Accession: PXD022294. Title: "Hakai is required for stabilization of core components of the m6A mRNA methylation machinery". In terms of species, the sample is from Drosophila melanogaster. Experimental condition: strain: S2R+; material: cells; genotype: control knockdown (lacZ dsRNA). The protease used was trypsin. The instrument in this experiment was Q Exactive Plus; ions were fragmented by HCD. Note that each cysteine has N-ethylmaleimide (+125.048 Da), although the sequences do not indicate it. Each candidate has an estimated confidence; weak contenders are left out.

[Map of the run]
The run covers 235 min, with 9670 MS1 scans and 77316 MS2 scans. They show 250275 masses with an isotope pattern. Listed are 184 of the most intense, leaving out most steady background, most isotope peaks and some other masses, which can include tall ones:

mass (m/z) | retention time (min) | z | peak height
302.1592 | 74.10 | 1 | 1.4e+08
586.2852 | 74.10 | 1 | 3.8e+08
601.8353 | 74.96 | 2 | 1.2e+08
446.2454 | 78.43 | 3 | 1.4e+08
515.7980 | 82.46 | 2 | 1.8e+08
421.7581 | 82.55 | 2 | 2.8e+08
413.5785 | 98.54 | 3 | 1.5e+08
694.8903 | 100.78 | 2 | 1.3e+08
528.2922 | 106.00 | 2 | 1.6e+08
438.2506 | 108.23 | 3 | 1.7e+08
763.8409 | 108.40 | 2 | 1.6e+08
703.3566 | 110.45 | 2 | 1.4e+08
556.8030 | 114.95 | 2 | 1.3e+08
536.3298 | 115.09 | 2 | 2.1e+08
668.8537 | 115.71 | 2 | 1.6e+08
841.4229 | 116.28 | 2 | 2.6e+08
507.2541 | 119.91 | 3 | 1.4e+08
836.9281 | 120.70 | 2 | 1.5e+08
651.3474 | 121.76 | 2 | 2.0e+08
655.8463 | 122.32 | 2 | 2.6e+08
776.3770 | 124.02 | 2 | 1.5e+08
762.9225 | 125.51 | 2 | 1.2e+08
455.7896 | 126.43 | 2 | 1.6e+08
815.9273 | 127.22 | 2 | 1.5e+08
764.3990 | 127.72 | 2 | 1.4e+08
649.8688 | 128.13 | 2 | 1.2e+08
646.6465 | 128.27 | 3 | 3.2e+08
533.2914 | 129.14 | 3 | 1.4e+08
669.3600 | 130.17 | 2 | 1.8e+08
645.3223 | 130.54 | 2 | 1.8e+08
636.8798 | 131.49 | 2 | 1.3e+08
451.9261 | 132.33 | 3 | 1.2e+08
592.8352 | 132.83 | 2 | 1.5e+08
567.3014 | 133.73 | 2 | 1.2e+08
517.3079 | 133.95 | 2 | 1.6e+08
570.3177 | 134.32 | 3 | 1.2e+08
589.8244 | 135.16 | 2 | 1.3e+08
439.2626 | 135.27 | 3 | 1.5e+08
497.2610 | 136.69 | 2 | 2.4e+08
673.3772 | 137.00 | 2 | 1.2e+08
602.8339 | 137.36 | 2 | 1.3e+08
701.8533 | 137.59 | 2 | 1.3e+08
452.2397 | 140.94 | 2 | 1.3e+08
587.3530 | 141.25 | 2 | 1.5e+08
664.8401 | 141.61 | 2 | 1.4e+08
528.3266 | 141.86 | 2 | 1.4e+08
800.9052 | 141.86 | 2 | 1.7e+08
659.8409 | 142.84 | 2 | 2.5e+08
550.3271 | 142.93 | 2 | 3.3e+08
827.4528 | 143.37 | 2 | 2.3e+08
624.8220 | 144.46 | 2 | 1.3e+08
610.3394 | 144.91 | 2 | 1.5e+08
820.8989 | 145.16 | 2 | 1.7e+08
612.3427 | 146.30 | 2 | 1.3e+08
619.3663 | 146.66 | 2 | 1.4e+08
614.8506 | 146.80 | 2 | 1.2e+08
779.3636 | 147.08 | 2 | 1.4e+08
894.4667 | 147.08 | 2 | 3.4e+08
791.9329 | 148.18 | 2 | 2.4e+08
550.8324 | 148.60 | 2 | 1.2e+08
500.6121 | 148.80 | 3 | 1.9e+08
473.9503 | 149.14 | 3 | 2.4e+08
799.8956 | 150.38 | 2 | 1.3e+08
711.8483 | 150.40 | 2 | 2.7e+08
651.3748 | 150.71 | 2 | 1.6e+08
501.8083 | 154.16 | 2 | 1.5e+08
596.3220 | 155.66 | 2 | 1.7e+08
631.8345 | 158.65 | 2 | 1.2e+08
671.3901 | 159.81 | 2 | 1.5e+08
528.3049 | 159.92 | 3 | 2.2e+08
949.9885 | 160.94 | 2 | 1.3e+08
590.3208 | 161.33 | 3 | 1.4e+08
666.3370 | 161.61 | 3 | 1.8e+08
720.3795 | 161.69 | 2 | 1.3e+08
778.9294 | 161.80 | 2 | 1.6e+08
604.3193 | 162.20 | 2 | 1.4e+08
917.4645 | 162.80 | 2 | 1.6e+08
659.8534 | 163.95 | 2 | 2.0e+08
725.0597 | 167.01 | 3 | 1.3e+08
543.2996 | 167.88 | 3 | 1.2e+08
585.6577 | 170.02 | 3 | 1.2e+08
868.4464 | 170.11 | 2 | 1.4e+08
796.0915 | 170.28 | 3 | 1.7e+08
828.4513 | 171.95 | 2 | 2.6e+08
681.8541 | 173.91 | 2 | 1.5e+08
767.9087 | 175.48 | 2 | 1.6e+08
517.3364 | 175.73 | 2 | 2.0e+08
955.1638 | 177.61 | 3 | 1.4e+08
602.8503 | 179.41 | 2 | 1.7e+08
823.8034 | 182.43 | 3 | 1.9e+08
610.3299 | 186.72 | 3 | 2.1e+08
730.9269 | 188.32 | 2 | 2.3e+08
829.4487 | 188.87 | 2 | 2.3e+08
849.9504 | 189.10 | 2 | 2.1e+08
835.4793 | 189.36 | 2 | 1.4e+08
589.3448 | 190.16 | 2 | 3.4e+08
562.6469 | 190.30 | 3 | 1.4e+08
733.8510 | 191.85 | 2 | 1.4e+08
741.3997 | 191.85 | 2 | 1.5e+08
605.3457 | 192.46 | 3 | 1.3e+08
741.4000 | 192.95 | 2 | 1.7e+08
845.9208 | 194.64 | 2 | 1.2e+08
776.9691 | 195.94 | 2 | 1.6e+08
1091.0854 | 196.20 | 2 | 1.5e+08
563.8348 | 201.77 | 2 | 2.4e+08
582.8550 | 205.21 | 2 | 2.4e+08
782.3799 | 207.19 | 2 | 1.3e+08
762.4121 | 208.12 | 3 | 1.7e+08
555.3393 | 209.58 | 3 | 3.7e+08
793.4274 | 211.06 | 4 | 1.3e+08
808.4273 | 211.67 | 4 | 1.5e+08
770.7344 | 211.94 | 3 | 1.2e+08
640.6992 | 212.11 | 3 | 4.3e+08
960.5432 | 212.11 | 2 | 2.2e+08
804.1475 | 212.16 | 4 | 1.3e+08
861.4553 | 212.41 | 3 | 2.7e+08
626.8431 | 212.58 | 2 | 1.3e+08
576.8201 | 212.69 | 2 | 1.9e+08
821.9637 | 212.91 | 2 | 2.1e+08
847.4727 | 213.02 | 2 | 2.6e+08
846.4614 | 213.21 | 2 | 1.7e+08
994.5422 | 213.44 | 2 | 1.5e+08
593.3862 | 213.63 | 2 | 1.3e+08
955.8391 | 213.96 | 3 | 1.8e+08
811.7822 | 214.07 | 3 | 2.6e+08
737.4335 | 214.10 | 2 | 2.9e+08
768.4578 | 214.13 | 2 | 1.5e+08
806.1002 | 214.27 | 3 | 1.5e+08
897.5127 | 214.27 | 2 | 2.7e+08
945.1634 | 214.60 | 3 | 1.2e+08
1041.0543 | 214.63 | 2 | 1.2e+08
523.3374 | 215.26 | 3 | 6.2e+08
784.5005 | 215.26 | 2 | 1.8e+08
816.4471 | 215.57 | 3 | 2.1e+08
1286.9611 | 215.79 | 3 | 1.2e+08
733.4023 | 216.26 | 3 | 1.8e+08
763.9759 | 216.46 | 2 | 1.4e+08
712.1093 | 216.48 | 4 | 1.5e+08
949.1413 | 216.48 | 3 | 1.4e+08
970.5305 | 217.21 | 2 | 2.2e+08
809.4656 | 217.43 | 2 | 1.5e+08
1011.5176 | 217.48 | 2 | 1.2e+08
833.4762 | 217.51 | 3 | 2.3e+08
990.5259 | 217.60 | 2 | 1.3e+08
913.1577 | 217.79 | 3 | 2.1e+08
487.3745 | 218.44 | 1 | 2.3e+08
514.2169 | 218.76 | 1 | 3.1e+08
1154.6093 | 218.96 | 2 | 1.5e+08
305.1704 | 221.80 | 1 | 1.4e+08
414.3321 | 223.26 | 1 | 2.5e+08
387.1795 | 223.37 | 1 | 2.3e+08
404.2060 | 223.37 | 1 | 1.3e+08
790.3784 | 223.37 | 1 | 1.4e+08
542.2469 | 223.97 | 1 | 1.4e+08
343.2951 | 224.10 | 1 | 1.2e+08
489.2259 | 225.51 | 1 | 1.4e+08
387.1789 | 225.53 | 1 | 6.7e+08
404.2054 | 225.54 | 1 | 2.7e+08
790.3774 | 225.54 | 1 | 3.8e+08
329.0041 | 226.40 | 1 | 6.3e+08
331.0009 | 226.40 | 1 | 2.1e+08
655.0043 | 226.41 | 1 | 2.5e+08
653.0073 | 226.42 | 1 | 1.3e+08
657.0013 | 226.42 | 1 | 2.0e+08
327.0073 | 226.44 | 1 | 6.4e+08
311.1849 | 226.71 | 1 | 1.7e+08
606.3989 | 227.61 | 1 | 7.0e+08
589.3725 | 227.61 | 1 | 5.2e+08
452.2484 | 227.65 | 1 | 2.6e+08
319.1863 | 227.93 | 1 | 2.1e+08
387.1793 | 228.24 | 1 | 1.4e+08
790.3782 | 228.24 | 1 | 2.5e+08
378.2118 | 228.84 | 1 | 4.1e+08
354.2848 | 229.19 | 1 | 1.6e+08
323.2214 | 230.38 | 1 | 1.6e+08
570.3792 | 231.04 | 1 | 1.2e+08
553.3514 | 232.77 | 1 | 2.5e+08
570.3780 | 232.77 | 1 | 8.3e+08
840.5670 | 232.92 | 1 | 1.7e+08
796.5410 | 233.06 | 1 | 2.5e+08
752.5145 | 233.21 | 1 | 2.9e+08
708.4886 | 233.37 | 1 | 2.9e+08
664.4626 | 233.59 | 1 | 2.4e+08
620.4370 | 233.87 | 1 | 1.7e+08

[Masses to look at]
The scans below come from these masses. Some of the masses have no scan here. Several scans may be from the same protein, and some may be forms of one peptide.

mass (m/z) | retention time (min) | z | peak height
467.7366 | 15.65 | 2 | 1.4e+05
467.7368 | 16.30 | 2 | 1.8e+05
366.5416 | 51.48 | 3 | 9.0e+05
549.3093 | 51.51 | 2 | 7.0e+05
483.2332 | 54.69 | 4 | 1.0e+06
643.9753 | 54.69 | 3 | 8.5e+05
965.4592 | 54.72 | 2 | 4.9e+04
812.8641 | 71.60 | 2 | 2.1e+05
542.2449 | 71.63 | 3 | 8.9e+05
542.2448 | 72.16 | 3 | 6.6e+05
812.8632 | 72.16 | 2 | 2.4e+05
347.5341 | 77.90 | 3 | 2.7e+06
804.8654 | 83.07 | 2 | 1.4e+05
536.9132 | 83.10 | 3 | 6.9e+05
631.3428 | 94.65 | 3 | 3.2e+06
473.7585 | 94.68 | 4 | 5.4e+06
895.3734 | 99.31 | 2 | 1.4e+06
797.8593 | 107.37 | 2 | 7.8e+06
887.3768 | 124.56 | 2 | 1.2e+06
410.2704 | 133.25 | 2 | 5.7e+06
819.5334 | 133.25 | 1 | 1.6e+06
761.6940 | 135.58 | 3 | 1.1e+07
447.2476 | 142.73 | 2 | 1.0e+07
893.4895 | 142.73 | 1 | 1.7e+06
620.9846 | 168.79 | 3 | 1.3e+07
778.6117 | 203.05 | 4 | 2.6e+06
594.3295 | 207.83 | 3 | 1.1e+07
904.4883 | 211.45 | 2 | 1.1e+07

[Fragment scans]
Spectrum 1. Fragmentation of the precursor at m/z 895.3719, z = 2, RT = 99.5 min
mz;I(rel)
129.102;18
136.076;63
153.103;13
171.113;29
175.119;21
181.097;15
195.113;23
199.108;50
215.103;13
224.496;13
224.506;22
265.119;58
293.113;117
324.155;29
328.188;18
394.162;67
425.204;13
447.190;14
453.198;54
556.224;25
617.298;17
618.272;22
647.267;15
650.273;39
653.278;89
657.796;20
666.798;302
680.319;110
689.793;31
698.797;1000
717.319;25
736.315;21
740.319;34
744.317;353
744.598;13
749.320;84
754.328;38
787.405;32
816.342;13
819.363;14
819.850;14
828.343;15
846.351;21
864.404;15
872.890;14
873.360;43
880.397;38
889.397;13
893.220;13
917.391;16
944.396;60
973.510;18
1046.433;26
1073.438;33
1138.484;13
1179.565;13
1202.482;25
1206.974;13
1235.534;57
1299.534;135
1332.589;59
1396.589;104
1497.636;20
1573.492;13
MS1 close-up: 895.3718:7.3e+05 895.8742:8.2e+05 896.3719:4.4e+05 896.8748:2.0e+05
Possible sequences:
#1 YETPPEEAEPPCM[+15.9949]R, probability 99%
Peaks accounted for:
- imm. Y, 136.076
- int TP-CO, 171.113
- y1, 175.119
- int TP-H2O, 181.097
- int PP, 195.113
- int TP, 199.108
- a2, 265.119
- b2, 293.113
- int PPE, 324.155
- b3, 394.162
- int ETPP, 425.204
- int PPEE, 453.198
- int PEEAE, 556.224
- y10-CH4SO(2+), 618.272
- y4, 647.267
- y10(2+), 650.273
- int PPEEAE, 653.278
- y11-CH4SO(2+), 666.798
- y5-CH4SO, 680.319
- y11-H2O(2+), 689.793
- y11(2+), 698.797
- y12-CH4SO(2+), 717.319
- y12-H2O(2+), 740.319
- y5, 744.317
- y12(2+), 749.320
- b7-H2O, 828.343
- b7, 846.351
- y6, 873.360
- y7-CH4SO, 880.397
- a8, 889.397
- b8, 917.391
- y7, 944.396
- b9, 1046.433
- y8, 1073.438
- y9-CH4SO, 1138.484
- y9, 1202.482
- y10-CH4SO, 1235.534
- y10, 1299.534
- y11-CH4SO, 1332.589
- y11, 1396.589
- y12, 1497.636

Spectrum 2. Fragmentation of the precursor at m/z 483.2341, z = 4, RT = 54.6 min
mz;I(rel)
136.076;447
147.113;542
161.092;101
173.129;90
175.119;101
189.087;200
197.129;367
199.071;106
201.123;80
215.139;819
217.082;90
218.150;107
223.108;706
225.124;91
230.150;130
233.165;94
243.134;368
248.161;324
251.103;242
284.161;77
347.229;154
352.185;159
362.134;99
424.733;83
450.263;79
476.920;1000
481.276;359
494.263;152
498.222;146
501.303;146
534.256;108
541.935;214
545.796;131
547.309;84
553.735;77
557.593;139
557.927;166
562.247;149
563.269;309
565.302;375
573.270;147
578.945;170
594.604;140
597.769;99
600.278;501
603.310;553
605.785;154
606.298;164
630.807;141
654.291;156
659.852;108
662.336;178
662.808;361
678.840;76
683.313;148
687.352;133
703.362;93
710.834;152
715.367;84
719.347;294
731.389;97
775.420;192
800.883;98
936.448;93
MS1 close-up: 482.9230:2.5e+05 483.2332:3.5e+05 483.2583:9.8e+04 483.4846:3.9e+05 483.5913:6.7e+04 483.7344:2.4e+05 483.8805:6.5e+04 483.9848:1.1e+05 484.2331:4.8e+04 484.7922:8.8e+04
Possible sequences:
#1 LESYINHHNEQAM[+15.9949]VTK, probability 99%
Peaks accounted for:
- imm. Y, 136.076
- y1, 147.113
- a2, 215.139
- b2-H2O, 225.124
- y2-H2O, 230.150
- b2, 243.134
- y2, 248.161
- y3, 347.229
- y4, 494.263
- y5-CH4SO, 501.303
- y13(3+), 534.256
- y14(3+), 563.269
- y5, 565.302
- y10(2+), 605.785
- y11-CH4SO(2+), 630.807
- y11-NH3(2+), 654.291
- y11(2+), 662.808
- b11(2+), 683.313
- y12-CH4SO(2+), 687.352
- y12-NH3(2+), 710.834
- y12(2+), 719.347
- y13(2+), 800.883
- y8, 936.448

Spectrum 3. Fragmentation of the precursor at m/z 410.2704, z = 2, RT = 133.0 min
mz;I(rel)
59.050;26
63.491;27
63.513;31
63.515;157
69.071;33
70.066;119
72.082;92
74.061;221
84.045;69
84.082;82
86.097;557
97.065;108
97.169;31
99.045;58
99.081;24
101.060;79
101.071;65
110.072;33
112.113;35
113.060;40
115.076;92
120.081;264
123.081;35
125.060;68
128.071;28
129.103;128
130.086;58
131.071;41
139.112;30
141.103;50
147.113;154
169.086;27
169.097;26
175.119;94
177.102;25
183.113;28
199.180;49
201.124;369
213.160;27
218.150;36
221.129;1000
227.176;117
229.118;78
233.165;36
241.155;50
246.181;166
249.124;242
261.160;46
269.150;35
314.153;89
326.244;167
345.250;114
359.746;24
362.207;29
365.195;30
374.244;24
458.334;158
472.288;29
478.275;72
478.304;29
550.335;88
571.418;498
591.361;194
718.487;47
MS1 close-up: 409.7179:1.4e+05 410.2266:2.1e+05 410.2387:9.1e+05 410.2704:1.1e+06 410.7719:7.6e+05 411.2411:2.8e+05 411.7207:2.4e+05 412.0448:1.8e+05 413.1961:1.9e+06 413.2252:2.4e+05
Possible sequences:
#1 TFLIVVK, probability 99%
Peaks accounted for:
- imm. V, 72.082
- a1, 74.061
- imm. K-NH3, 84.082
- imm. L/I, 86.097
- imm. F, 120.081
- y1-H2O, 129.103
- y1-NH3, 130.086
- y1, 147.113
- int LI-CO, 199.180
- int IV, 213.160
- a2, 221.129
- int LI, 227.176
- int FL-CO, 233.165
- y2, 246.181
- b2, 249.124
- int FL, 261.160
- int LIV, 326.244
- y3, 345.250
- y6(2+), 359.746
- b3, 362.207
- int FLI, 374.244
- y4, 458.334
- y5, 571.418
- y6, 718.487

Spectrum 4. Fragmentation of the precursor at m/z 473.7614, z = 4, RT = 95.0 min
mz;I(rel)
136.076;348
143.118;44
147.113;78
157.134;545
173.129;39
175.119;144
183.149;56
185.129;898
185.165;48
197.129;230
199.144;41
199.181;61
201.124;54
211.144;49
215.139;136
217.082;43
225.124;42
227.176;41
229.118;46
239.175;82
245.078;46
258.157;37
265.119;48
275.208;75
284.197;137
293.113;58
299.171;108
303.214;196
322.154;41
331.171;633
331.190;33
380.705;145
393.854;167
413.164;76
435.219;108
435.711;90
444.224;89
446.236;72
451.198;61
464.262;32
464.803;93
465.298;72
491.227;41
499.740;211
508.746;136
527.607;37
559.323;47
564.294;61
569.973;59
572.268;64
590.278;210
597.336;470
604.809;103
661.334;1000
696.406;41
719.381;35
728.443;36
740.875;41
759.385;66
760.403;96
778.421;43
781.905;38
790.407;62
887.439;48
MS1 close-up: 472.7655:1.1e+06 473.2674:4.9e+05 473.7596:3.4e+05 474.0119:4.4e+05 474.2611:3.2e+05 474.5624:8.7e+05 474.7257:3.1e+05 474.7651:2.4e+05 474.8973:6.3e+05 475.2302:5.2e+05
Possible sequences:
#1 ALKVGVHVCLYHGDKK, probability 90%
Peaks accounted for:
- imm. Y, 136.076
- y1, 147.113
- a2, 157.134
- b2, 185.129
- y2, 275.208
- y14(3+), 569.973
- y12(2+), 740.875
- y13(2+), 790.407

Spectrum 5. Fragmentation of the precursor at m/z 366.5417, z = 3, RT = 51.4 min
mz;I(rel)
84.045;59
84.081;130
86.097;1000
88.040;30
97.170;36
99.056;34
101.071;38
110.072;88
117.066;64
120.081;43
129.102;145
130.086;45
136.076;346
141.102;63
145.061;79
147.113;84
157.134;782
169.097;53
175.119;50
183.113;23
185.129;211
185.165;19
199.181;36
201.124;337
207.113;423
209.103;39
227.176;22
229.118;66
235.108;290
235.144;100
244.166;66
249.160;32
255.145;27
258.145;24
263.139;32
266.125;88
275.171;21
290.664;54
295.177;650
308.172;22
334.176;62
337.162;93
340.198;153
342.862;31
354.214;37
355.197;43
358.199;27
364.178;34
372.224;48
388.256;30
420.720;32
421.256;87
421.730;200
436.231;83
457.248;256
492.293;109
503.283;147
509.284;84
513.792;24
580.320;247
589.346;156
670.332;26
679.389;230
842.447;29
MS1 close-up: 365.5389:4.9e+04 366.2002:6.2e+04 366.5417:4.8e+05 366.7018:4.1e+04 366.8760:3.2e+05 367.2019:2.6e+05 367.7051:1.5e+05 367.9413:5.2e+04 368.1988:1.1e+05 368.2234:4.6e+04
Possible sequences:
#1 ALAYVAHQPK, probability 99%
Peaks accounted for:
- imm. Q-NH3, 84.045
- imm. K-NH3, 84.081
- imm. L/I, 86.097
- imm. Q, 101.071
- imm. H, 110.072
- y1-H2O, 129.102
- y1-NH3, 130.086
- imm. Y, 136.076
- y1, 147.113
- a2, 157.134
- b2, 185.129
- int AY-CO, 207.113
- int AH, 209.103
- int AY, 235.108
- int YV-CO, 235.144
- y2, 244.166
- y4(2+), 255.145
- int YV, 263.139
- int HQ, 266.125
- y5(2+), 290.664
- int VAH, 308.172
- int AYV, 334.176
- int AHQ, 337.162
- y6(2+), 340.198
- y9(3+), 342.862
- y3-H2O, 354.214
- y3-NH3, 355.197
- y3, 372.224
- y7(2+), 421.730
- int VAHQ, 436.231
- y8(2+), 457.248
- y4, 509.284
- y9(2+), 513.792
- y5, 580.320
- y6, 679.389
- y7, 842.447

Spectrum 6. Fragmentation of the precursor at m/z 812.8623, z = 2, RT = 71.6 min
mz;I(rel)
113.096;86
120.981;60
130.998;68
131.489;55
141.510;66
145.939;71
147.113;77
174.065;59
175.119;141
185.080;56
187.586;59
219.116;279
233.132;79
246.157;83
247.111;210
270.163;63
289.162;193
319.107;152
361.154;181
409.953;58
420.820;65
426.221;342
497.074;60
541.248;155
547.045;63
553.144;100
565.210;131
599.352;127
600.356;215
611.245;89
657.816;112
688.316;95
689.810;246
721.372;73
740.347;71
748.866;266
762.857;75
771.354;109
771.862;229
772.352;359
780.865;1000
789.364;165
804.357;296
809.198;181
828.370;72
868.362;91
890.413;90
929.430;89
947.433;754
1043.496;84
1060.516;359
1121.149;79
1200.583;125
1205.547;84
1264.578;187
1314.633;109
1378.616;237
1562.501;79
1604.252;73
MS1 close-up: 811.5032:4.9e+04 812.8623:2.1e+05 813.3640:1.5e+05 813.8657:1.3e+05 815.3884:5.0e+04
Possible sequences:
#1 M[+15.9949]VNGM[+15.9949]IGTTFDHNR, probability 99%
Peaks accounted for:
- y1, 175.119
- a2, 219.116
- b2, 247.111
- y2, 289.162
- int NGM[+15.9949], 319.107
- b3, 361.154
- y3, 426.221
- y4, 541.248
- b5, 565.210
- y12-CH4SO(2+), 657.816
- y5, 688.316
- y12(2+), 689.810
- y6-H2O, 771.354
- precursor-CH4SO(2+), 780.865
- y6, 789.364
- precursor-NH3(2+), 804.357
- y7, 890.413
- y8-H2O, 929.430
- y8, 947.433
- y9-NH3, 1043.496
- y9, 1060.516
- y11-CH4SO, 1200.583
- y11, 1264.578
- y12, 1378.616

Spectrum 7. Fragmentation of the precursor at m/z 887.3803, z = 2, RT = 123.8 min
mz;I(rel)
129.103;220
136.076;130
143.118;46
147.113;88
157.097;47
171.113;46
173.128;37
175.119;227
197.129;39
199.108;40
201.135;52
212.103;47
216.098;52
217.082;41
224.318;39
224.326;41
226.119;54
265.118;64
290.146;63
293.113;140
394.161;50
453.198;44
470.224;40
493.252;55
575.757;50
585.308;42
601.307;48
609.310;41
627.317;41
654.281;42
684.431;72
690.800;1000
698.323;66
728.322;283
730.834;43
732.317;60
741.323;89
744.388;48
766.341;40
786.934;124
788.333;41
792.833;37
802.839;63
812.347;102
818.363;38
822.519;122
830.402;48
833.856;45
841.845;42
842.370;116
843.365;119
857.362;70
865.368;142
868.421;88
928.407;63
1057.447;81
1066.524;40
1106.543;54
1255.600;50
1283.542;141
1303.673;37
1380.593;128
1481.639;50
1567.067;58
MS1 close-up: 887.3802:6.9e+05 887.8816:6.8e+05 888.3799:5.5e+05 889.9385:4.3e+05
Against scan 1, this peptide measures about 15.98 Da lighter. Recurring here: that scan's b2, b3 and y1. Moved by the same mass: that scan's y5 to 728.322, y6 to 857.362, y7 to 928.407, y8 to 1057.447, y10 to 1283.542.
Possible sequences:
#1 YETPPEEAEPPCMR, probability 99%
Peaks accounted for:
- imm. Y, 136.076
- int TP-CO, 171.113
- y1, 175.119
- int TP, 199.108
- a2, 265.118
- b2, 293.113
- b3, 394.161
- int PPEE, 453.198
- y11(2+), 690.800
- y5, 728.322
- y12-H2O(2+), 732.317
- y12(2+), 741.323
- y6, 857.362
- y7, 928.407
- y8, 1057.447
- y10, 1283.542
- y11, 1380.593
- y12, 1481.639

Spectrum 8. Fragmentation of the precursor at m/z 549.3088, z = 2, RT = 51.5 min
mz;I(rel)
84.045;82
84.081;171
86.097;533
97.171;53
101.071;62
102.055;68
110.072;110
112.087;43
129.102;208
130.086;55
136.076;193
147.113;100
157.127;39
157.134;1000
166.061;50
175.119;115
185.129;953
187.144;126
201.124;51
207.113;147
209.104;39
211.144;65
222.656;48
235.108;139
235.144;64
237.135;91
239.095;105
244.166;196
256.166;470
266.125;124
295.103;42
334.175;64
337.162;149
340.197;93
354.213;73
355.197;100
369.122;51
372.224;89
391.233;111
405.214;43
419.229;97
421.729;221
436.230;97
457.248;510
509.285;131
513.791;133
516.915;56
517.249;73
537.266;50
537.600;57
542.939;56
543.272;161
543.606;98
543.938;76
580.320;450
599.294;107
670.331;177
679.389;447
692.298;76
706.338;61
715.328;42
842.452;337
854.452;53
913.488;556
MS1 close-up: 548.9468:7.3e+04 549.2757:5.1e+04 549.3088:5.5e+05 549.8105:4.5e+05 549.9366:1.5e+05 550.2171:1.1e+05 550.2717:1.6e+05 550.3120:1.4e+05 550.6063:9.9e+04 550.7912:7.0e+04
Same neutral mass as scan 5, at another charge and at about the same time. The peaks in common include that scan's y4, y5, y6, y6(2+), y7, y7(2+), y8(2+) and y9(2+).
Possible sequences:
#1 ALAYVAHQPK, probability 99%
Peaks accounted for:
- imm. Q-NH3, 84.045
- imm. K-NH3, 84.081
- imm. L/I, 86.097
- imm. Q, 101.071
- imm. H, 110.072
- y1-H2O, 129.102
- y1-NH3, 130.086
- imm. Y, 136.076
- y1, 147.113
- a2, 157.134
- b2, 185.129
- int AY-CO, 207.113
- int AH, 209.104
- int AY, 235.108
- y2, 244.166
- b3, 256.166
- int HQ, 266.125
- int AYV, 334.175
- int AHQ, 337.162
- y6(2+), 340.197
- y3-H2O, 354.213
- y3-NH3, 355.197
- y3, 372.224
- a4, 391.233
- int AYVA, 405.214
- b4, 419.229
- y7(2+), 421.729
- int VAHQ, 436.230
- y8(2+), 457.248
- y4, 509.285
- y9(2+), 513.791
- y5, 580.320
- y6, 679.389
- y7, 842.452
- b8, 854.452
- y8, 913.488

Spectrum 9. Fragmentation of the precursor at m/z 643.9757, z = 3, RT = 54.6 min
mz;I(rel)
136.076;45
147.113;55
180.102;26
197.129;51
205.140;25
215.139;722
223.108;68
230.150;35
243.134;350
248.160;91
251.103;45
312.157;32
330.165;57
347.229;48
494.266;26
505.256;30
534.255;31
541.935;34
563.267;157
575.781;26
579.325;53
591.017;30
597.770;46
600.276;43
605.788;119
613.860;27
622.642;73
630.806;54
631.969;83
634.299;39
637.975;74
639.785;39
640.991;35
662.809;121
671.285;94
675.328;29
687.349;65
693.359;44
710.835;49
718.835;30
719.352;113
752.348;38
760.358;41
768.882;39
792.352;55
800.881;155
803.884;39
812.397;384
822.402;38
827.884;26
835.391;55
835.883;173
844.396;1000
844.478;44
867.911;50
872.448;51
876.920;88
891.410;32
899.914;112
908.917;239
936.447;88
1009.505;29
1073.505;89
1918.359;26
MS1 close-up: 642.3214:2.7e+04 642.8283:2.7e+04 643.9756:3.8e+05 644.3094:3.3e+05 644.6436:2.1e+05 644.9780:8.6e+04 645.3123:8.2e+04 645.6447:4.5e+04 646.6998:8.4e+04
Same neutral mass as scan 2, at another charge and at about the same time. Shared peaks include scan 2's y4, y8, y10(2+), y11(2+), y12(2+), y13(2+), y13(3+) and y14(3+).
Possible sequences:
#1 LESYINHHNEQAM[+15.9949]VTK, probability 99%
Peaks accounted for:
- imm. Y, 136.076
- y1, 147.113
- a2, 215.139
- int SY-CO, 223.108
- y2-H2O, 230.150
- b2, 243.134
- y2, 248.160
- int SY, 251.103
- b3-H2O, 312.157
- b3, 330.165
- y3, 347.229
- y4, 494.266
- y13(3+), 534.255
- y14(3+), 563.267
- y10(2+), 605.788
- precursor-CH4SO(3+), 622.642
- y11-CH4SO(2+), 630.806
- precursor-H2O(3+), 637.975
- y11(2+), 662.809
- y12-CH4SO(2+), 687.349
- y6, 693.359
- y12-NH3(2+), 710.835
- b12(2+), 718.835
- y12(2+), 719.352
- y13-CH4SO(2+), 768.882
- b13(2+), 792.352
- y13(2+), 800.881
- y14-CH4SO(2+), 812.397
- y7, 822.402
- y14-H2O(2+), 835.391
- y14-NH3(2+), 835.883
- y14(2+), 844.396
- y8-CH4SO, 872.448
- y15-CH4SO(2+), 876.920
- y15-H2O(2+), 899.914
- y15(2+), 908.917
- y8, 936.447
- y9-CH4SO, 1009.505
- y9, 1073.505

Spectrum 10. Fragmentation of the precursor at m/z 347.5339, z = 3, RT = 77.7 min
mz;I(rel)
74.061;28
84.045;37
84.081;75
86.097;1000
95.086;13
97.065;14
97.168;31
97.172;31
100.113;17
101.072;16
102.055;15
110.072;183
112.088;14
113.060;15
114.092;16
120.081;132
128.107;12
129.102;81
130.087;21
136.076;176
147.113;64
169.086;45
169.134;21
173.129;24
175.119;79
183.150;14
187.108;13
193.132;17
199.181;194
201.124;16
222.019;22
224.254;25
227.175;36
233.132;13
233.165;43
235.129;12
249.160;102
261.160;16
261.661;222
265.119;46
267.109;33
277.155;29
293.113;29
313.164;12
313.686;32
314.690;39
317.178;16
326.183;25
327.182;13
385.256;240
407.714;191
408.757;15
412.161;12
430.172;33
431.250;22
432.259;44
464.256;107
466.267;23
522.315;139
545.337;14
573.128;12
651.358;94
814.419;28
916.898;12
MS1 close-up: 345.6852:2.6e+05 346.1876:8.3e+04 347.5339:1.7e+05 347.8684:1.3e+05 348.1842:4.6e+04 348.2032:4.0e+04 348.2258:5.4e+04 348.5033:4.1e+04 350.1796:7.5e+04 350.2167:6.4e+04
Possible sequences:
#1 LLYEHPLR, probability 99%
Peaks accounted for:
- imm. E-H2O, 84.045
- imm. L/I, 86.097
- imm. E, 102.055
- imm. H, 110.072
- imm. R-NH3, 112.088
- imm. Y, 136.076
- y1, 175.119
- y3(2+), 193.132
- a2, 199.181
- b2, 227.175
- int LY-CO, 249.160
- y4(2+), 261.661
- int YE-CO, 265.119
- int EH, 267.109
- int LY, 277.155
- int YE, 293.113
- y5-H2O(2+), 317.178
- y5(2+), 326.183
- y3, 385.256
- y6(2+), 407.714
- int YEH-H2O, 412.161
- int YEH, 430.172
- y7(2+), 464.256
- y4, 522.315
- y5, 651.358
- y6, 814.419

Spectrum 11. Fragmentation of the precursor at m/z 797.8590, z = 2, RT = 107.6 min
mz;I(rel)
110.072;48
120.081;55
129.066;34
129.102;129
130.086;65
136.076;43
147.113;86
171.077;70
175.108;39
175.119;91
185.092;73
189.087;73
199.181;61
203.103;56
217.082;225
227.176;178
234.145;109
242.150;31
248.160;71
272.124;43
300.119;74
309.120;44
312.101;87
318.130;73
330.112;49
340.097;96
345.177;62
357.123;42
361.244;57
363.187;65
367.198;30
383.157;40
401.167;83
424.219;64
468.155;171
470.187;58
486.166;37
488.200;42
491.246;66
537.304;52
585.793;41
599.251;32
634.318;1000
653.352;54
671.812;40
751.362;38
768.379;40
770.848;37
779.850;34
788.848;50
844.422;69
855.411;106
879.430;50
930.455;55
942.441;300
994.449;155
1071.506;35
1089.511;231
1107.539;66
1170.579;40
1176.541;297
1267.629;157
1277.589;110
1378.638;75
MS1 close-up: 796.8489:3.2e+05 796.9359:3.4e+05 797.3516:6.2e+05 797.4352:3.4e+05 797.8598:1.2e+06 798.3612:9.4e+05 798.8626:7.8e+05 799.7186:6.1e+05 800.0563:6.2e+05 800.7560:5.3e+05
Possible sequences:
#1 TDTTSFSSDYELTK, probability 99%
Peaks accounted for:
- imm. F, 120.081
- y1-H2O, 129.102
- y1-NH3, 130.086
- imm. Y, 136.076
- y1, 147.113
- a2, 189.087
- b2, 217.082
- y2, 248.160
- b3-H2O, 300.119
- b3, 318.130
- y3, 361.244
- b4-H2O, 401.167
- b5-H2O, 488.200
- y5, 653.352
- y6, 768.379
- precursor-H2O(2+), 788.848
- y7, 855.411
- y8, 942.441
- y9-H2O, 1071.506
- y9, 1089.511
- y10, 1176.541
- y11, 1277.589
- y12, 1378.638

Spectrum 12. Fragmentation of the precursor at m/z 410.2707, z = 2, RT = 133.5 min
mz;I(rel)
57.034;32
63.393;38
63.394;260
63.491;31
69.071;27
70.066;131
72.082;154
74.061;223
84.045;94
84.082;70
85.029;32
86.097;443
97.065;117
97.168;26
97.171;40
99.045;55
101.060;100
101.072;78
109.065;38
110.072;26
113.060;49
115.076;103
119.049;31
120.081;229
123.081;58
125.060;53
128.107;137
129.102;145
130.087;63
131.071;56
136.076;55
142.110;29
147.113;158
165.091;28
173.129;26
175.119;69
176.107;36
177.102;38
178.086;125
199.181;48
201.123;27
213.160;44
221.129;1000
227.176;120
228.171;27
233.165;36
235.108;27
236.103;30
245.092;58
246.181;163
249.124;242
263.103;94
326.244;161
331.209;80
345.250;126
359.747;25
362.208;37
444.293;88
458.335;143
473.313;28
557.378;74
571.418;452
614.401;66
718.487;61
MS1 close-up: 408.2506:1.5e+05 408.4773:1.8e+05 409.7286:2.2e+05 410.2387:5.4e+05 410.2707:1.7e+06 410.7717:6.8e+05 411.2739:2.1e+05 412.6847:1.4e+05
The same precursor as scan 3 and at about the same time. Shared peaks include scan 3's b3, y1, y2, y3, y4, y5, y6 and y6(2+).
Possible sequences:
#1 TFLIVVK, probability 99%
Peaks accounted for:
- imm. V, 72.082
- a1, 74.061
- imm. K-NH3, 84.082
- imm. L/I, 86.097
- imm. F, 120.081
- y1-H2O, 129.102
- y1-NH3, 130.087
- y1, 147.113
- int LI-CO, 199.181
- int IV, 213.160
- a2, 221.129
- int LI, 227.176
- y2-H2O, 228.171
- y2, 246.181
- b2, 249.124
- int LIV, 326.244
- y3, 345.250
- y6(2+), 359.747
- b3, 362.208
- y4, 458.335
- int FLIV, 473.313
- y5, 571.418
- y6, 718.487

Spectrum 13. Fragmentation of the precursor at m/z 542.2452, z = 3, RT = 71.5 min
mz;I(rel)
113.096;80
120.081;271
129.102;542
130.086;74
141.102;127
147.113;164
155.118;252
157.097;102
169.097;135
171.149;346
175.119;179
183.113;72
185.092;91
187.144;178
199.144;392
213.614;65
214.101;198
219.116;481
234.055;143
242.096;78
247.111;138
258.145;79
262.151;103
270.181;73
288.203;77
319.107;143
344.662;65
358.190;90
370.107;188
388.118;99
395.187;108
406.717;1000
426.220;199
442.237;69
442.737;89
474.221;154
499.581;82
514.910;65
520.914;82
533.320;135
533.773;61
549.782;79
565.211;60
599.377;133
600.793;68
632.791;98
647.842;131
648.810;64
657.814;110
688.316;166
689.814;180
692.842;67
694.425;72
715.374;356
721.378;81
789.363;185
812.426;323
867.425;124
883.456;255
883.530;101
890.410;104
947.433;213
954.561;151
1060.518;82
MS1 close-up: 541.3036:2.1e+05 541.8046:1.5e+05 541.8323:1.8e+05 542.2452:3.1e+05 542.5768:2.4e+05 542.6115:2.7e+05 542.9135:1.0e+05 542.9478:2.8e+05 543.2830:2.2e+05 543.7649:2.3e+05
The same neutral mass as scan 6, at another charge and at about the same time. Shared peaks include scan 6's y1, y3, y5, y6, y7, y8, y9 and y12(2+).
Possible sequences:
#1 M[+15.9949]VNGM[+15.9949]IGTTFDHNR, probability 99%
Peaks accounted for:
- imm. F, 120.081
- y1, 175.119
- b2-CH4SO, 183.113
- y3(2+), 213.614
- a2, 219.116
- b2, 247.111
- int NGM[+15.9949], 319.107
- y5(2+), 344.662
- y6(2+), 395.187
- y3, 426.220
- y8(2+), 474.221
- precursor-CH4SO(3+), 520.914
- b5, 565.211
- y11-CH4SO(2+), 600.793
- y11(2+), 632.791
- y12-CH4SO(2+), 657.814
- y5, 688.316
- y12(2+), 689.814
- y6, 789.363
- y7, 890.410
- y8, 947.433
- y9, 1060.518
Looks chimeric with: KAANVPILEK/2 at m/z 541.83, with y1 147.113, y5 599.377, b7 694.425, y8 883.530, y9 954.561

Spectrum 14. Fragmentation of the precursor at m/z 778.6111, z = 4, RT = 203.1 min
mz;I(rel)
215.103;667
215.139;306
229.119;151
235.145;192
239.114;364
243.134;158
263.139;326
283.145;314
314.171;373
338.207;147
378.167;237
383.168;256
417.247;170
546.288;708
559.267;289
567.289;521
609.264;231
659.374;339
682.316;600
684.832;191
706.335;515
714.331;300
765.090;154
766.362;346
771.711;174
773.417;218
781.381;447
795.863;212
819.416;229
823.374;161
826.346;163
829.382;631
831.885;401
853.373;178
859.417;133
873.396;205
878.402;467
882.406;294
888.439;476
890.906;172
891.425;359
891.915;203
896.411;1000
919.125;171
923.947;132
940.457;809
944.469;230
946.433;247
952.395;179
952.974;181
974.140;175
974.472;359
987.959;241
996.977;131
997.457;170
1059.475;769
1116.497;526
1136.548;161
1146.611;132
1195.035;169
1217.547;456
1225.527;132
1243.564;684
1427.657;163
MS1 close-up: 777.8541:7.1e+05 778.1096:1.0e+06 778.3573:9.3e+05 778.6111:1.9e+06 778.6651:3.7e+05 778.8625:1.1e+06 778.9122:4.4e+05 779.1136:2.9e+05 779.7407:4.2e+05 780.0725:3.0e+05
Possible sequences:
#1 THGSPEIDDFRLYMTQTCDNIELER picked at isotope +3, probability 99%
Peaks accounted for:
- b2, 239.114
- b4, 383.168
- y3, 417.247
- y4, 546.288
- b6, 609.264
- y5, 659.374
- b12(2+), 684.832
- b13(2+), 766.362
- y6, 773.417
- b14-NH3(2+), 823.374
- b14(2+), 831.885
- b15-H2O(2+), 873.396
- b15(2+), 882.406
- y7, 888.439
- b16(2+), 946.433
- b9, 952.395
- b17-H2O(2+), 987.959
- y8, 1116.497
- y9, 1217.547
- b20(2+), 1225.527

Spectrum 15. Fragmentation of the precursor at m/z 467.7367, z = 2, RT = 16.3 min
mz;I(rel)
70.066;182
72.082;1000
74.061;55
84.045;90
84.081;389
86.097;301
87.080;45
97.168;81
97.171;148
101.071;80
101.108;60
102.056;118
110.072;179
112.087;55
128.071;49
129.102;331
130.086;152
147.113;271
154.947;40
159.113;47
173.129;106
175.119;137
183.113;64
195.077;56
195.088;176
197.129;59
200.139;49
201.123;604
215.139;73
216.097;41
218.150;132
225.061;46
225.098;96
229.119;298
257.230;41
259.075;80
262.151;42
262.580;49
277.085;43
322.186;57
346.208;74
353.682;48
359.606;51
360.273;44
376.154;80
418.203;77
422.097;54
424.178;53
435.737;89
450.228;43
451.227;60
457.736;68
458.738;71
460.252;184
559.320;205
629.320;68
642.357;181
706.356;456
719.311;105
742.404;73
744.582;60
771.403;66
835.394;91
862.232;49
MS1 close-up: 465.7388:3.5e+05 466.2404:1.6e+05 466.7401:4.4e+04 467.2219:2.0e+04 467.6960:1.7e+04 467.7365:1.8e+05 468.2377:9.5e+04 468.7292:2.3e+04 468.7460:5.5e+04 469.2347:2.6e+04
Possible sequences:
#1 VEM[+15.9949]VNQAK, probability 99%
Peaks accounted for:
- imm. V, 72.082
- imm. E-H2O, 84.045
- imm. K-NH3, 84.081
- imm. Q, 101.071
- imm. K, 101.108
- imm. E, 102.056
- y1-H2O, 129.102
- y1-NH3, 130.086
- y1, 147.113
- y2-H2O, 200.139
- a2, 201.123
- y2, 218.150
- b2, 229.119
- int EM[+15.9949]-H2O, 259.075
- int EM[+15.9949], 277.085
- y3, 346.208
- y6(2+), 353.682
- b3, 376.154
- y7(2+), 418.203
- precursor-CH4SO(2+), 435.737
- y4, 460.252
- y5, 559.320
- y6-CH4SO, 642.357
- y6, 706.356
- y7-CH4SO, 771.403
- y7, 835.394

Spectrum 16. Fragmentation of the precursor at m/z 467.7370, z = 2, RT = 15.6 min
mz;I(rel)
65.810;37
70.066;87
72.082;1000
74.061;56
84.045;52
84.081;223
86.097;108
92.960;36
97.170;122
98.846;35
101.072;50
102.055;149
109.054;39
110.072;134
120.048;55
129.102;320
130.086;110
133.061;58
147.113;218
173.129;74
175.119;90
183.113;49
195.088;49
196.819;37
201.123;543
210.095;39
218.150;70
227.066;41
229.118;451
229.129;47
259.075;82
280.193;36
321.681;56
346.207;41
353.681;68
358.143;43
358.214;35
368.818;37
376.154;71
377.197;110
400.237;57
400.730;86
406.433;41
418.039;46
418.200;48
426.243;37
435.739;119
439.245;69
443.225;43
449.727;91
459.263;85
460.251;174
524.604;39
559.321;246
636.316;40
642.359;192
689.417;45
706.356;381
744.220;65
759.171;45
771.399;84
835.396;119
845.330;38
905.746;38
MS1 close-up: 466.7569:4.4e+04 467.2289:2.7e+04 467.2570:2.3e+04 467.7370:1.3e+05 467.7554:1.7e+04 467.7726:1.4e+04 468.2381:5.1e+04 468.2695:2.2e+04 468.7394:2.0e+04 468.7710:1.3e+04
The same precursor as scan 15. The peaks in common include scan 15's y2, y3, y4, y5, y6, y6(2+), y7 and y7(2+).
Possible sequences:
#1 VEM[+15.9949]VNQAK, probability 99%
Peaks accounted for:
- imm. V, 72.082
- imm. E-H2O, 84.045
- imm. K-NH3, 84.081
- imm. Q, 101.072
- imm. E, 102.055
- y1-H2O, 129.102
- y1-NH3, 130.086
- y1, 147.113
- a2, 201.123
- y2, 218.150
- b2, 229.118
- y6-CH4SO(2+), 321.681
- y3, 346.207
- y6(2+), 353.681
- b3-H2O, 358.143
- b3, 376.154
- y7(2+), 418.200
- precursor-CH4SO(2+), 435.739
- y4-NH3, 443.225
- y4, 460.251
- y5, 559.321
- y6-CH4SO, 642.359
- y6, 706.356
- y7-CH4SO, 771.399
- y7, 835.396

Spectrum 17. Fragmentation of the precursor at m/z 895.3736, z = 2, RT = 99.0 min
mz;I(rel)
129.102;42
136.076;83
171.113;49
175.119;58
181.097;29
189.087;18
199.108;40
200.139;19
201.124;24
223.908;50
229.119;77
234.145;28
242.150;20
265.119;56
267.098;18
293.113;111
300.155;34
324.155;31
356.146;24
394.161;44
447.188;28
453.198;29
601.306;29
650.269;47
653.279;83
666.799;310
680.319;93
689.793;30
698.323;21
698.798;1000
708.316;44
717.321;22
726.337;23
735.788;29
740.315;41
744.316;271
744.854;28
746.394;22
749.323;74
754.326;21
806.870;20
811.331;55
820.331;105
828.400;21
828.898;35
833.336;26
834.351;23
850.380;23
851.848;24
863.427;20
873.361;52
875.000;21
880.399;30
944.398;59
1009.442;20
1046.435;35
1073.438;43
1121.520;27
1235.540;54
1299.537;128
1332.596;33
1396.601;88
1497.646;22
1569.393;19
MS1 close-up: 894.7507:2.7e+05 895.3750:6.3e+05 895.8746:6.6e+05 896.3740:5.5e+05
The same precursor as scan 1 and at about the same time. Recurring here: scan 1's y7, y8, y10, y10(2+), y11, y11(2+), y12 and y12(2+).
Possible sequences:
#1 YETPPEEAEPPCM[+15.9949]R, probability 99%
Peaks accounted for:
- imm. Y, 136.076
- int TP-CO, 171.113
- y1, 175.119
- int TP-H2O, 181.097
- int TP, 199.108
- a2, 265.119
- b2, 293.113
- int PPE, 324.155
- int PEE, 356.146
- b3, 394.161
- int PPEE, 453.198
- y10(2+), 650.269
- int PPEEAE, 653.279
- y11-CH4SO(2+), 666.799
- y5-CH4SO, 680.319
- y11-H2O(2+), 689.793
- y11(2+), 698.798
- y12-CH4SO(2+), 717.321
- y12-H2O(2+), 740.315
- y5, 744.316
- y12(2+), 749.323
- y6, 873.361
- y7-CH4SO, 880.399
- y7, 944.398
- y8-CH4SO, 1009.442
- b9, 1046.435
- y8, 1073.438
- y10-CH4SO, 1235.540
- y10, 1299.537
- y11-CH4SO, 1332.596
- y11, 1396.601
- y12, 1497.646

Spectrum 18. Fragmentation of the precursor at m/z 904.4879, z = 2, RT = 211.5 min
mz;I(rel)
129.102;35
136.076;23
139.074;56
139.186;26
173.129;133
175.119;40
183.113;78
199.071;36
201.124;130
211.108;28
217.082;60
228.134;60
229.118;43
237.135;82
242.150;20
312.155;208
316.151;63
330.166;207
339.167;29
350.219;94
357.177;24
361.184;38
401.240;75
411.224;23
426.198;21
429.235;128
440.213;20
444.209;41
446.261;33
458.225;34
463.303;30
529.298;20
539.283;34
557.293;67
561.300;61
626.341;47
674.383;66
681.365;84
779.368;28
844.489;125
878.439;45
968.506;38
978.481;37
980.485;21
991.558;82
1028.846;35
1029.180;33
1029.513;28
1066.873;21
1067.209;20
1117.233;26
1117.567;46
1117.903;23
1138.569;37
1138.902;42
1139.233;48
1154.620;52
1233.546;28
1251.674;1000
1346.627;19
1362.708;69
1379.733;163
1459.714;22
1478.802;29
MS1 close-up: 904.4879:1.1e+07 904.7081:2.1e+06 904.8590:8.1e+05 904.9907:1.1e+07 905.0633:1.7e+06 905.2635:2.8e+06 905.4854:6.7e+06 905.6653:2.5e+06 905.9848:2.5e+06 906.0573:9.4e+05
Possible sequences:
#1 LSEVQPYFGILSLGER, probability 90%
Peaks accounted for:
- imm. Y, 136.076
- a2, 173.129
- y1, 175.119
- b2-H2O, 183.113
- int SE-H2O, 199.071
- b2, 201.124
- int EV-H2O, 211.108
- int SE, 217.082
- int VQ, 228.134
- int EV, 229.118
- b3-H2O, 312.155
- int SEV, 316.151
- b3, 330.166
- int EVQ-H2O, 339.167
- int EVQ, 357.177
- y3, 361.184
- a4, 401.240
- b4-H2O, 411.224
- b4, 429.235
- int SEVQ, 444.209
- a5, 529.298
- b5-H2O, 539.283
- b5, 557.293
- y5, 561.300
- y11(2+), 626.341
- y6, 674.383
- y12-H2O(2+), 681.365
- y8, 844.489
- y9, 991.558
- b10-NH3, 1117.567
- y10, 1154.620
- y11, 1251.674
- y12-NH3, 1362.708
- y12, 1379.733
- y13, 1478.802

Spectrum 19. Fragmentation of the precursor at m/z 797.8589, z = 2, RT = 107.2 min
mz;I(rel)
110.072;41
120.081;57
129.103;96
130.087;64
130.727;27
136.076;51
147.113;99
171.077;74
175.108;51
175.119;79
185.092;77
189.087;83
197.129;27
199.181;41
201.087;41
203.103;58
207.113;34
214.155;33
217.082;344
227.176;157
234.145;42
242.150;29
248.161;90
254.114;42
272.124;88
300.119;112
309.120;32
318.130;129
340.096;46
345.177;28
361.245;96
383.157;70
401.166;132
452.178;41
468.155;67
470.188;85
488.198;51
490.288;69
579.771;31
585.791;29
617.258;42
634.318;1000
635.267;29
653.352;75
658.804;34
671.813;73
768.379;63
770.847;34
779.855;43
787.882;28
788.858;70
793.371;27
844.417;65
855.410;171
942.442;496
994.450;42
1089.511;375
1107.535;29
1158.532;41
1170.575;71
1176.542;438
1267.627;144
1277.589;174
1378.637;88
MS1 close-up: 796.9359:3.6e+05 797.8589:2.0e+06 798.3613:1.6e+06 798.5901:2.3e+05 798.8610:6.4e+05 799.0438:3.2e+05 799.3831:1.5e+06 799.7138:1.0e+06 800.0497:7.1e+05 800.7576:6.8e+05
Same precursor as scan 11 and at about the same time. Recurring here: scan 11's y5, y6, y7, y8, y9, y10, y11 and y12.
Possible sequences:
#1 TDTTSFSSDYELTK, probability 99%
Peaks accounted for:
- imm. F, 120.081
- y1-H2O, 129.103
- y1-NH3, 130.087
- imm. Y, 136.076
- y1, 147.113
- int TT-CO, 175.108
- int TT-H2O, 185.092
- a2, 189.087
- int TT, 203.103
- b2, 217.082
- y2, 248.161
- b3-H2O, 300.119
- b3, 318.130
- y3, 361.245
- b4-H2O, 401.166
- b5-H2O, 488.198
- y4, 490.288
- y10-H2O(2+), 579.771
- b6-H2O, 635.267
- y5, 653.352
- y6, 768.379
- precursor-H2O(2+), 788.858
- y7, 855.410
- y8, 942.442
- y9, 1089.511
- y10-H2O, 1158.532
- y10, 1176.542
- y11, 1277.589
- y12, 1378.637

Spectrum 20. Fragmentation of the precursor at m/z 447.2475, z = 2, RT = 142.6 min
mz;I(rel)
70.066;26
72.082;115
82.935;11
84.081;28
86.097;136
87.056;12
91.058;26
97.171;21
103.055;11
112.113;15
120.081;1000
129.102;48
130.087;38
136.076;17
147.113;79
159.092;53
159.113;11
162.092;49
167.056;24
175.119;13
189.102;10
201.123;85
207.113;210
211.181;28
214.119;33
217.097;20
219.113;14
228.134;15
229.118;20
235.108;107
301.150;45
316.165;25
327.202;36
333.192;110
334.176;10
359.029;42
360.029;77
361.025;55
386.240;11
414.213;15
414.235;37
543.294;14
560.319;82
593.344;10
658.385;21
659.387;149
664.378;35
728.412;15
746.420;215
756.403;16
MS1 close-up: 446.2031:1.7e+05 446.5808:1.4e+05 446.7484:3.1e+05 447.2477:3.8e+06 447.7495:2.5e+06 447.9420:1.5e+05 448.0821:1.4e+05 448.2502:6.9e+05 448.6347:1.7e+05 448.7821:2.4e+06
Possible sequences:
#1 FSVNLWK, probability 98%
Peaks accounted for:
- imm. V, 72.082
- imm. K-NH3, 84.081
- imm. L/I, 86.097
- imm. N, 87.056
- imm. F, 120.081
- y1-H2O, 129.102
- y1-NH3, 130.087
- y1, 147.113
- imm. W, 159.092
- a2, 207.113
- int VN, 214.119
- b2-H2O, 217.097
- int NL, 228.134
- b2, 235.108
- int SVN, 301.150
- b3-H2O, 316.165
- int VNL, 327.202
- y2, 333.192
- b3, 334.176
- int NLW, 414.213
- int SVNL, 414.235
- b5-H2O, 543.294
- y4, 560.319
- y5, 659.387
- y6-H2O, 728.412
- y6, 746.420

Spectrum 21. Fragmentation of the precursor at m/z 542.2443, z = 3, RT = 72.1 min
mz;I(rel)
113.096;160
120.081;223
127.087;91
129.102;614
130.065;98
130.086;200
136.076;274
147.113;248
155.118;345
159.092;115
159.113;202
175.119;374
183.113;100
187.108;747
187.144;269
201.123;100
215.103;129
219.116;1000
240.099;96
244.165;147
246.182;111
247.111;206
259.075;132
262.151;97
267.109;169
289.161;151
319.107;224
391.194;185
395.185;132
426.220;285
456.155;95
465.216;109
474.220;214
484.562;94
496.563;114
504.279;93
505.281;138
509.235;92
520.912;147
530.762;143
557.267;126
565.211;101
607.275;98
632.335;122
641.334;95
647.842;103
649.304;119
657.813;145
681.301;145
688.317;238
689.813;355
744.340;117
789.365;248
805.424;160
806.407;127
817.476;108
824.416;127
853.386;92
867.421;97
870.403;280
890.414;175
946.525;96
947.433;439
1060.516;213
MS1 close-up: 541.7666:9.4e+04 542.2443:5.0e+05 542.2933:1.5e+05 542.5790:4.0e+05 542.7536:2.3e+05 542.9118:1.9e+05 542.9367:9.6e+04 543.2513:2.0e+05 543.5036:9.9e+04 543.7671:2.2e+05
Same neutral mass as scan 6, in a different charge state. Recurring here: scan 6's y2, y3, y5, y6, y7, y8, y9 and y12(2+).
Possible sequences:
#1 M[+15.9949]VNGM[+15.9949]IGTTFDHNR, probability 99%
Peaks accounted for:
- imm. F, 120.081
- y1, 175.119
- b2-CH4SO, 183.113
- a2, 219.116
- b2, 247.111
- y2, 289.161
- int NGM[+15.9949], 319.107
- y6(2+), 395.185
- y3, 426.220
- y8-H2O(2+), 465.216
- y8(2+), 474.220
- precursor-CH4SO(3+), 520.912
- y9(2+), 530.762
- b5, 565.211
- y12-CH4SO(2+), 657.813
- y12-NH3(2+), 681.301
- y5, 688.317
- y12(2+), 689.813
- y6, 789.365
- y7, 890.414
- y8, 947.433
- y9, 1060.516

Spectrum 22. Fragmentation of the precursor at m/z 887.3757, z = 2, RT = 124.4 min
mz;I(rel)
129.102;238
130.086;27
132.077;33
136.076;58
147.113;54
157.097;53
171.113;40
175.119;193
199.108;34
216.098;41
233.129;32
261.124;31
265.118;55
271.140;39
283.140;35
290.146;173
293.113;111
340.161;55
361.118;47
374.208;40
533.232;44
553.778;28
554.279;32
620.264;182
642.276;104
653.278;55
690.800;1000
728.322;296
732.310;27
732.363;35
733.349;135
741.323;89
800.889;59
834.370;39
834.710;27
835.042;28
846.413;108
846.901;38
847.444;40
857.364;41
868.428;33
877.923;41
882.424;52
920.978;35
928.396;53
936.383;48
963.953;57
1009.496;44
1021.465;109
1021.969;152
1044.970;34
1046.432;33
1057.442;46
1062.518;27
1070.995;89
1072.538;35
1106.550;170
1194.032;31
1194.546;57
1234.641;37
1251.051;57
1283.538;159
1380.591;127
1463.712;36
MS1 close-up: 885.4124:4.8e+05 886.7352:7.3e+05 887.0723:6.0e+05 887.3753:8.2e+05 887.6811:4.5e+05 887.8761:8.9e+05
The same precursor as scan 7. The peaks in common include scan 7's y5, y6, y7, y8, y10, y11, y11(2+) and y12(2+).
Possible sequences:
#1 YETPPEEAEPPCMR, probability 99%
Peaks accounted for:
- imm. Y, 136.076
- int TP-CO, 171.113
- y1, 175.119
- int TP, 199.108
- a2, 265.118
- b2, 293.113
- y10(2+), 642.276
- int PPEEAE, 653.278
- y11(2+), 690.800
- y5, 728.322
- y12(2+), 741.323
- y6, 857.364
- y7, 928.396
- b9, 1046.432
- y8, 1057.442
- y10, 1283.538
- y11, 1380.591

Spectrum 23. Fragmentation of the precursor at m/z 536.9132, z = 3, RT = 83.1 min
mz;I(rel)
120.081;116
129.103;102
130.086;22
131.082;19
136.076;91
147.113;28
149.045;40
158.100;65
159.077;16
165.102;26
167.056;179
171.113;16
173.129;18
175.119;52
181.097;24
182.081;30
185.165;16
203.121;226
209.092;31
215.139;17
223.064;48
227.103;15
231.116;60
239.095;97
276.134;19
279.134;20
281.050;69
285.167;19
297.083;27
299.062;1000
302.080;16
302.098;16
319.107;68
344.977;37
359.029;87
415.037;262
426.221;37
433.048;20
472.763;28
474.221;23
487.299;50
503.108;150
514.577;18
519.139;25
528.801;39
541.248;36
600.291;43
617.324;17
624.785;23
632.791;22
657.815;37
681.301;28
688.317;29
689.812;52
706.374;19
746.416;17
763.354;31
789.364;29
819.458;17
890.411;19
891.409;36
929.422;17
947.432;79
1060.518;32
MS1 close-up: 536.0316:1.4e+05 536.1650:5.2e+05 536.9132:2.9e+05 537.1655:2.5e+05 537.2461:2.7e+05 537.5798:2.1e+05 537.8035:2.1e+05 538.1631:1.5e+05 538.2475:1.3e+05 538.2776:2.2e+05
Compared with scan 6, this peptide measures about 15.99 Da lighter. The peaks in common include that scan's y3, y4, y5, y6, y7, y8, y9 and y12(2+). Moved by the same mass: that scan's b2 to 231.116.
Possible sequences:
#1 MVNGM[+15.9949]IGTTFDHNR, probability 99%
Peaks accounted for:
- imm. F, 120.081
- y1, 175.119
- a2, 203.121
- b2, 231.116
- int NGM[+15.9949], 319.107
- y3, 426.221
- y8(2+), 474.221
- y4, 541.248
- y11(2+), 632.791
- y12-CH4SO(2+), 657.815
- y12-NH3(2+), 681.301
- y5, 688.317
- y12(2+), 689.812
- y6, 789.364
- y7, 890.411
- y8-H2O, 929.422
- y8, 947.432
- y9, 1060.518

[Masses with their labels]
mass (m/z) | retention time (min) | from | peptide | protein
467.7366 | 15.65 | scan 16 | VEM[+15.9949]VNQAK | Pi3K92E
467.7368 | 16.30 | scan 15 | VEM[+15.9949]VNQAK | Pi3K92E
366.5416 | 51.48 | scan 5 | ALAYVAHQPK | Pi3K92E
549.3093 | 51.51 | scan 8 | ALAYVAHQPK | Pi3K92E
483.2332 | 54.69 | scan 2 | LESYINHHNEQAM[+15.9949]VTK | Pi3K92E
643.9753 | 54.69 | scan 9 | LESYINHHNEQAM[+15.9949]VTK | Pi3K92E
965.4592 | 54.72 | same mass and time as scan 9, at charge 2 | LESYINHHNEQAM[+15.9949]VTK | Pi3K92E
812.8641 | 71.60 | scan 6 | M[+15.9949]VNGM[+15.9949]IGTTFDHNR | Pi3K92E
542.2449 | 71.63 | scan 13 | M[+15.9949]VNGM[+15.9949]IGTTFDHNR | Pi3K92E
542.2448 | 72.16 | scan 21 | M[+15.9949]VNGM[+15.9949]IGTTFDHNR | Pi3K92E
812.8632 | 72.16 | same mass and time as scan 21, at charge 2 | M[+15.9949]VNGM[+15.9949]IGTTFDHNR | Pi3K92E
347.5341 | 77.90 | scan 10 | LLYEHPLR | Pi3K92E
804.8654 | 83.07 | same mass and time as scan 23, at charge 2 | MVNGM[+15.9949]IGTTFDHNR | Pi3K92E
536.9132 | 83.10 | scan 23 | MVNGM[+15.9949]IGTTFDHNR | Pi3K92E
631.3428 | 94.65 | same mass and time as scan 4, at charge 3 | ALKVGVHVCLYHGDKK | Pi3K92E
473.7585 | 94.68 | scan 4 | ALKVGVHVCLYHGDKK | Pi3K92E
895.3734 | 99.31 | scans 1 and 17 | YETPPEEAEPPCM[+15.9949]R | Pi3K92E
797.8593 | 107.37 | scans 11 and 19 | TDTTSFSSDYELTK | Pi3K92E
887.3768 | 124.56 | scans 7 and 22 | YETPPEEAEPPCMR | Pi3K92E
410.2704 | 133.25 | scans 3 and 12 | TFLIVVK | Pi3K92E
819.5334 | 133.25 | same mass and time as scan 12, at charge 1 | TFLIVVK | Pi3K92E
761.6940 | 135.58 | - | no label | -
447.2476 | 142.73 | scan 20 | FSVNLWK | Pi3K92E
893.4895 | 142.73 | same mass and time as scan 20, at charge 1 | FSVNLWK | Pi3K92E
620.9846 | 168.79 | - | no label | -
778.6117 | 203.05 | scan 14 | THGSPEIDDFRLYMTQTCDNIELER picked at isotope +3 | Pi3K92E
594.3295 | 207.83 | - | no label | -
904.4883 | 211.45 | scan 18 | LSEVQPYFGILSLGER | Pi3K92E

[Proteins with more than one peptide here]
- Scans 1, 2, 3, 4, 5, 6, 7, 8, 9, 10, 11, 12, 13, 14, 15, 16, 17, 18, 19, 20, 21, 22 and 23: 12 peptides of phosphatidylinositol 3-kinase (Pi3K92E, H1ZY88). These scans cover residues 8-38, 72-79, 113-181, 190-197, 216-222, 308-323 and 365-380 of its 1088 residues.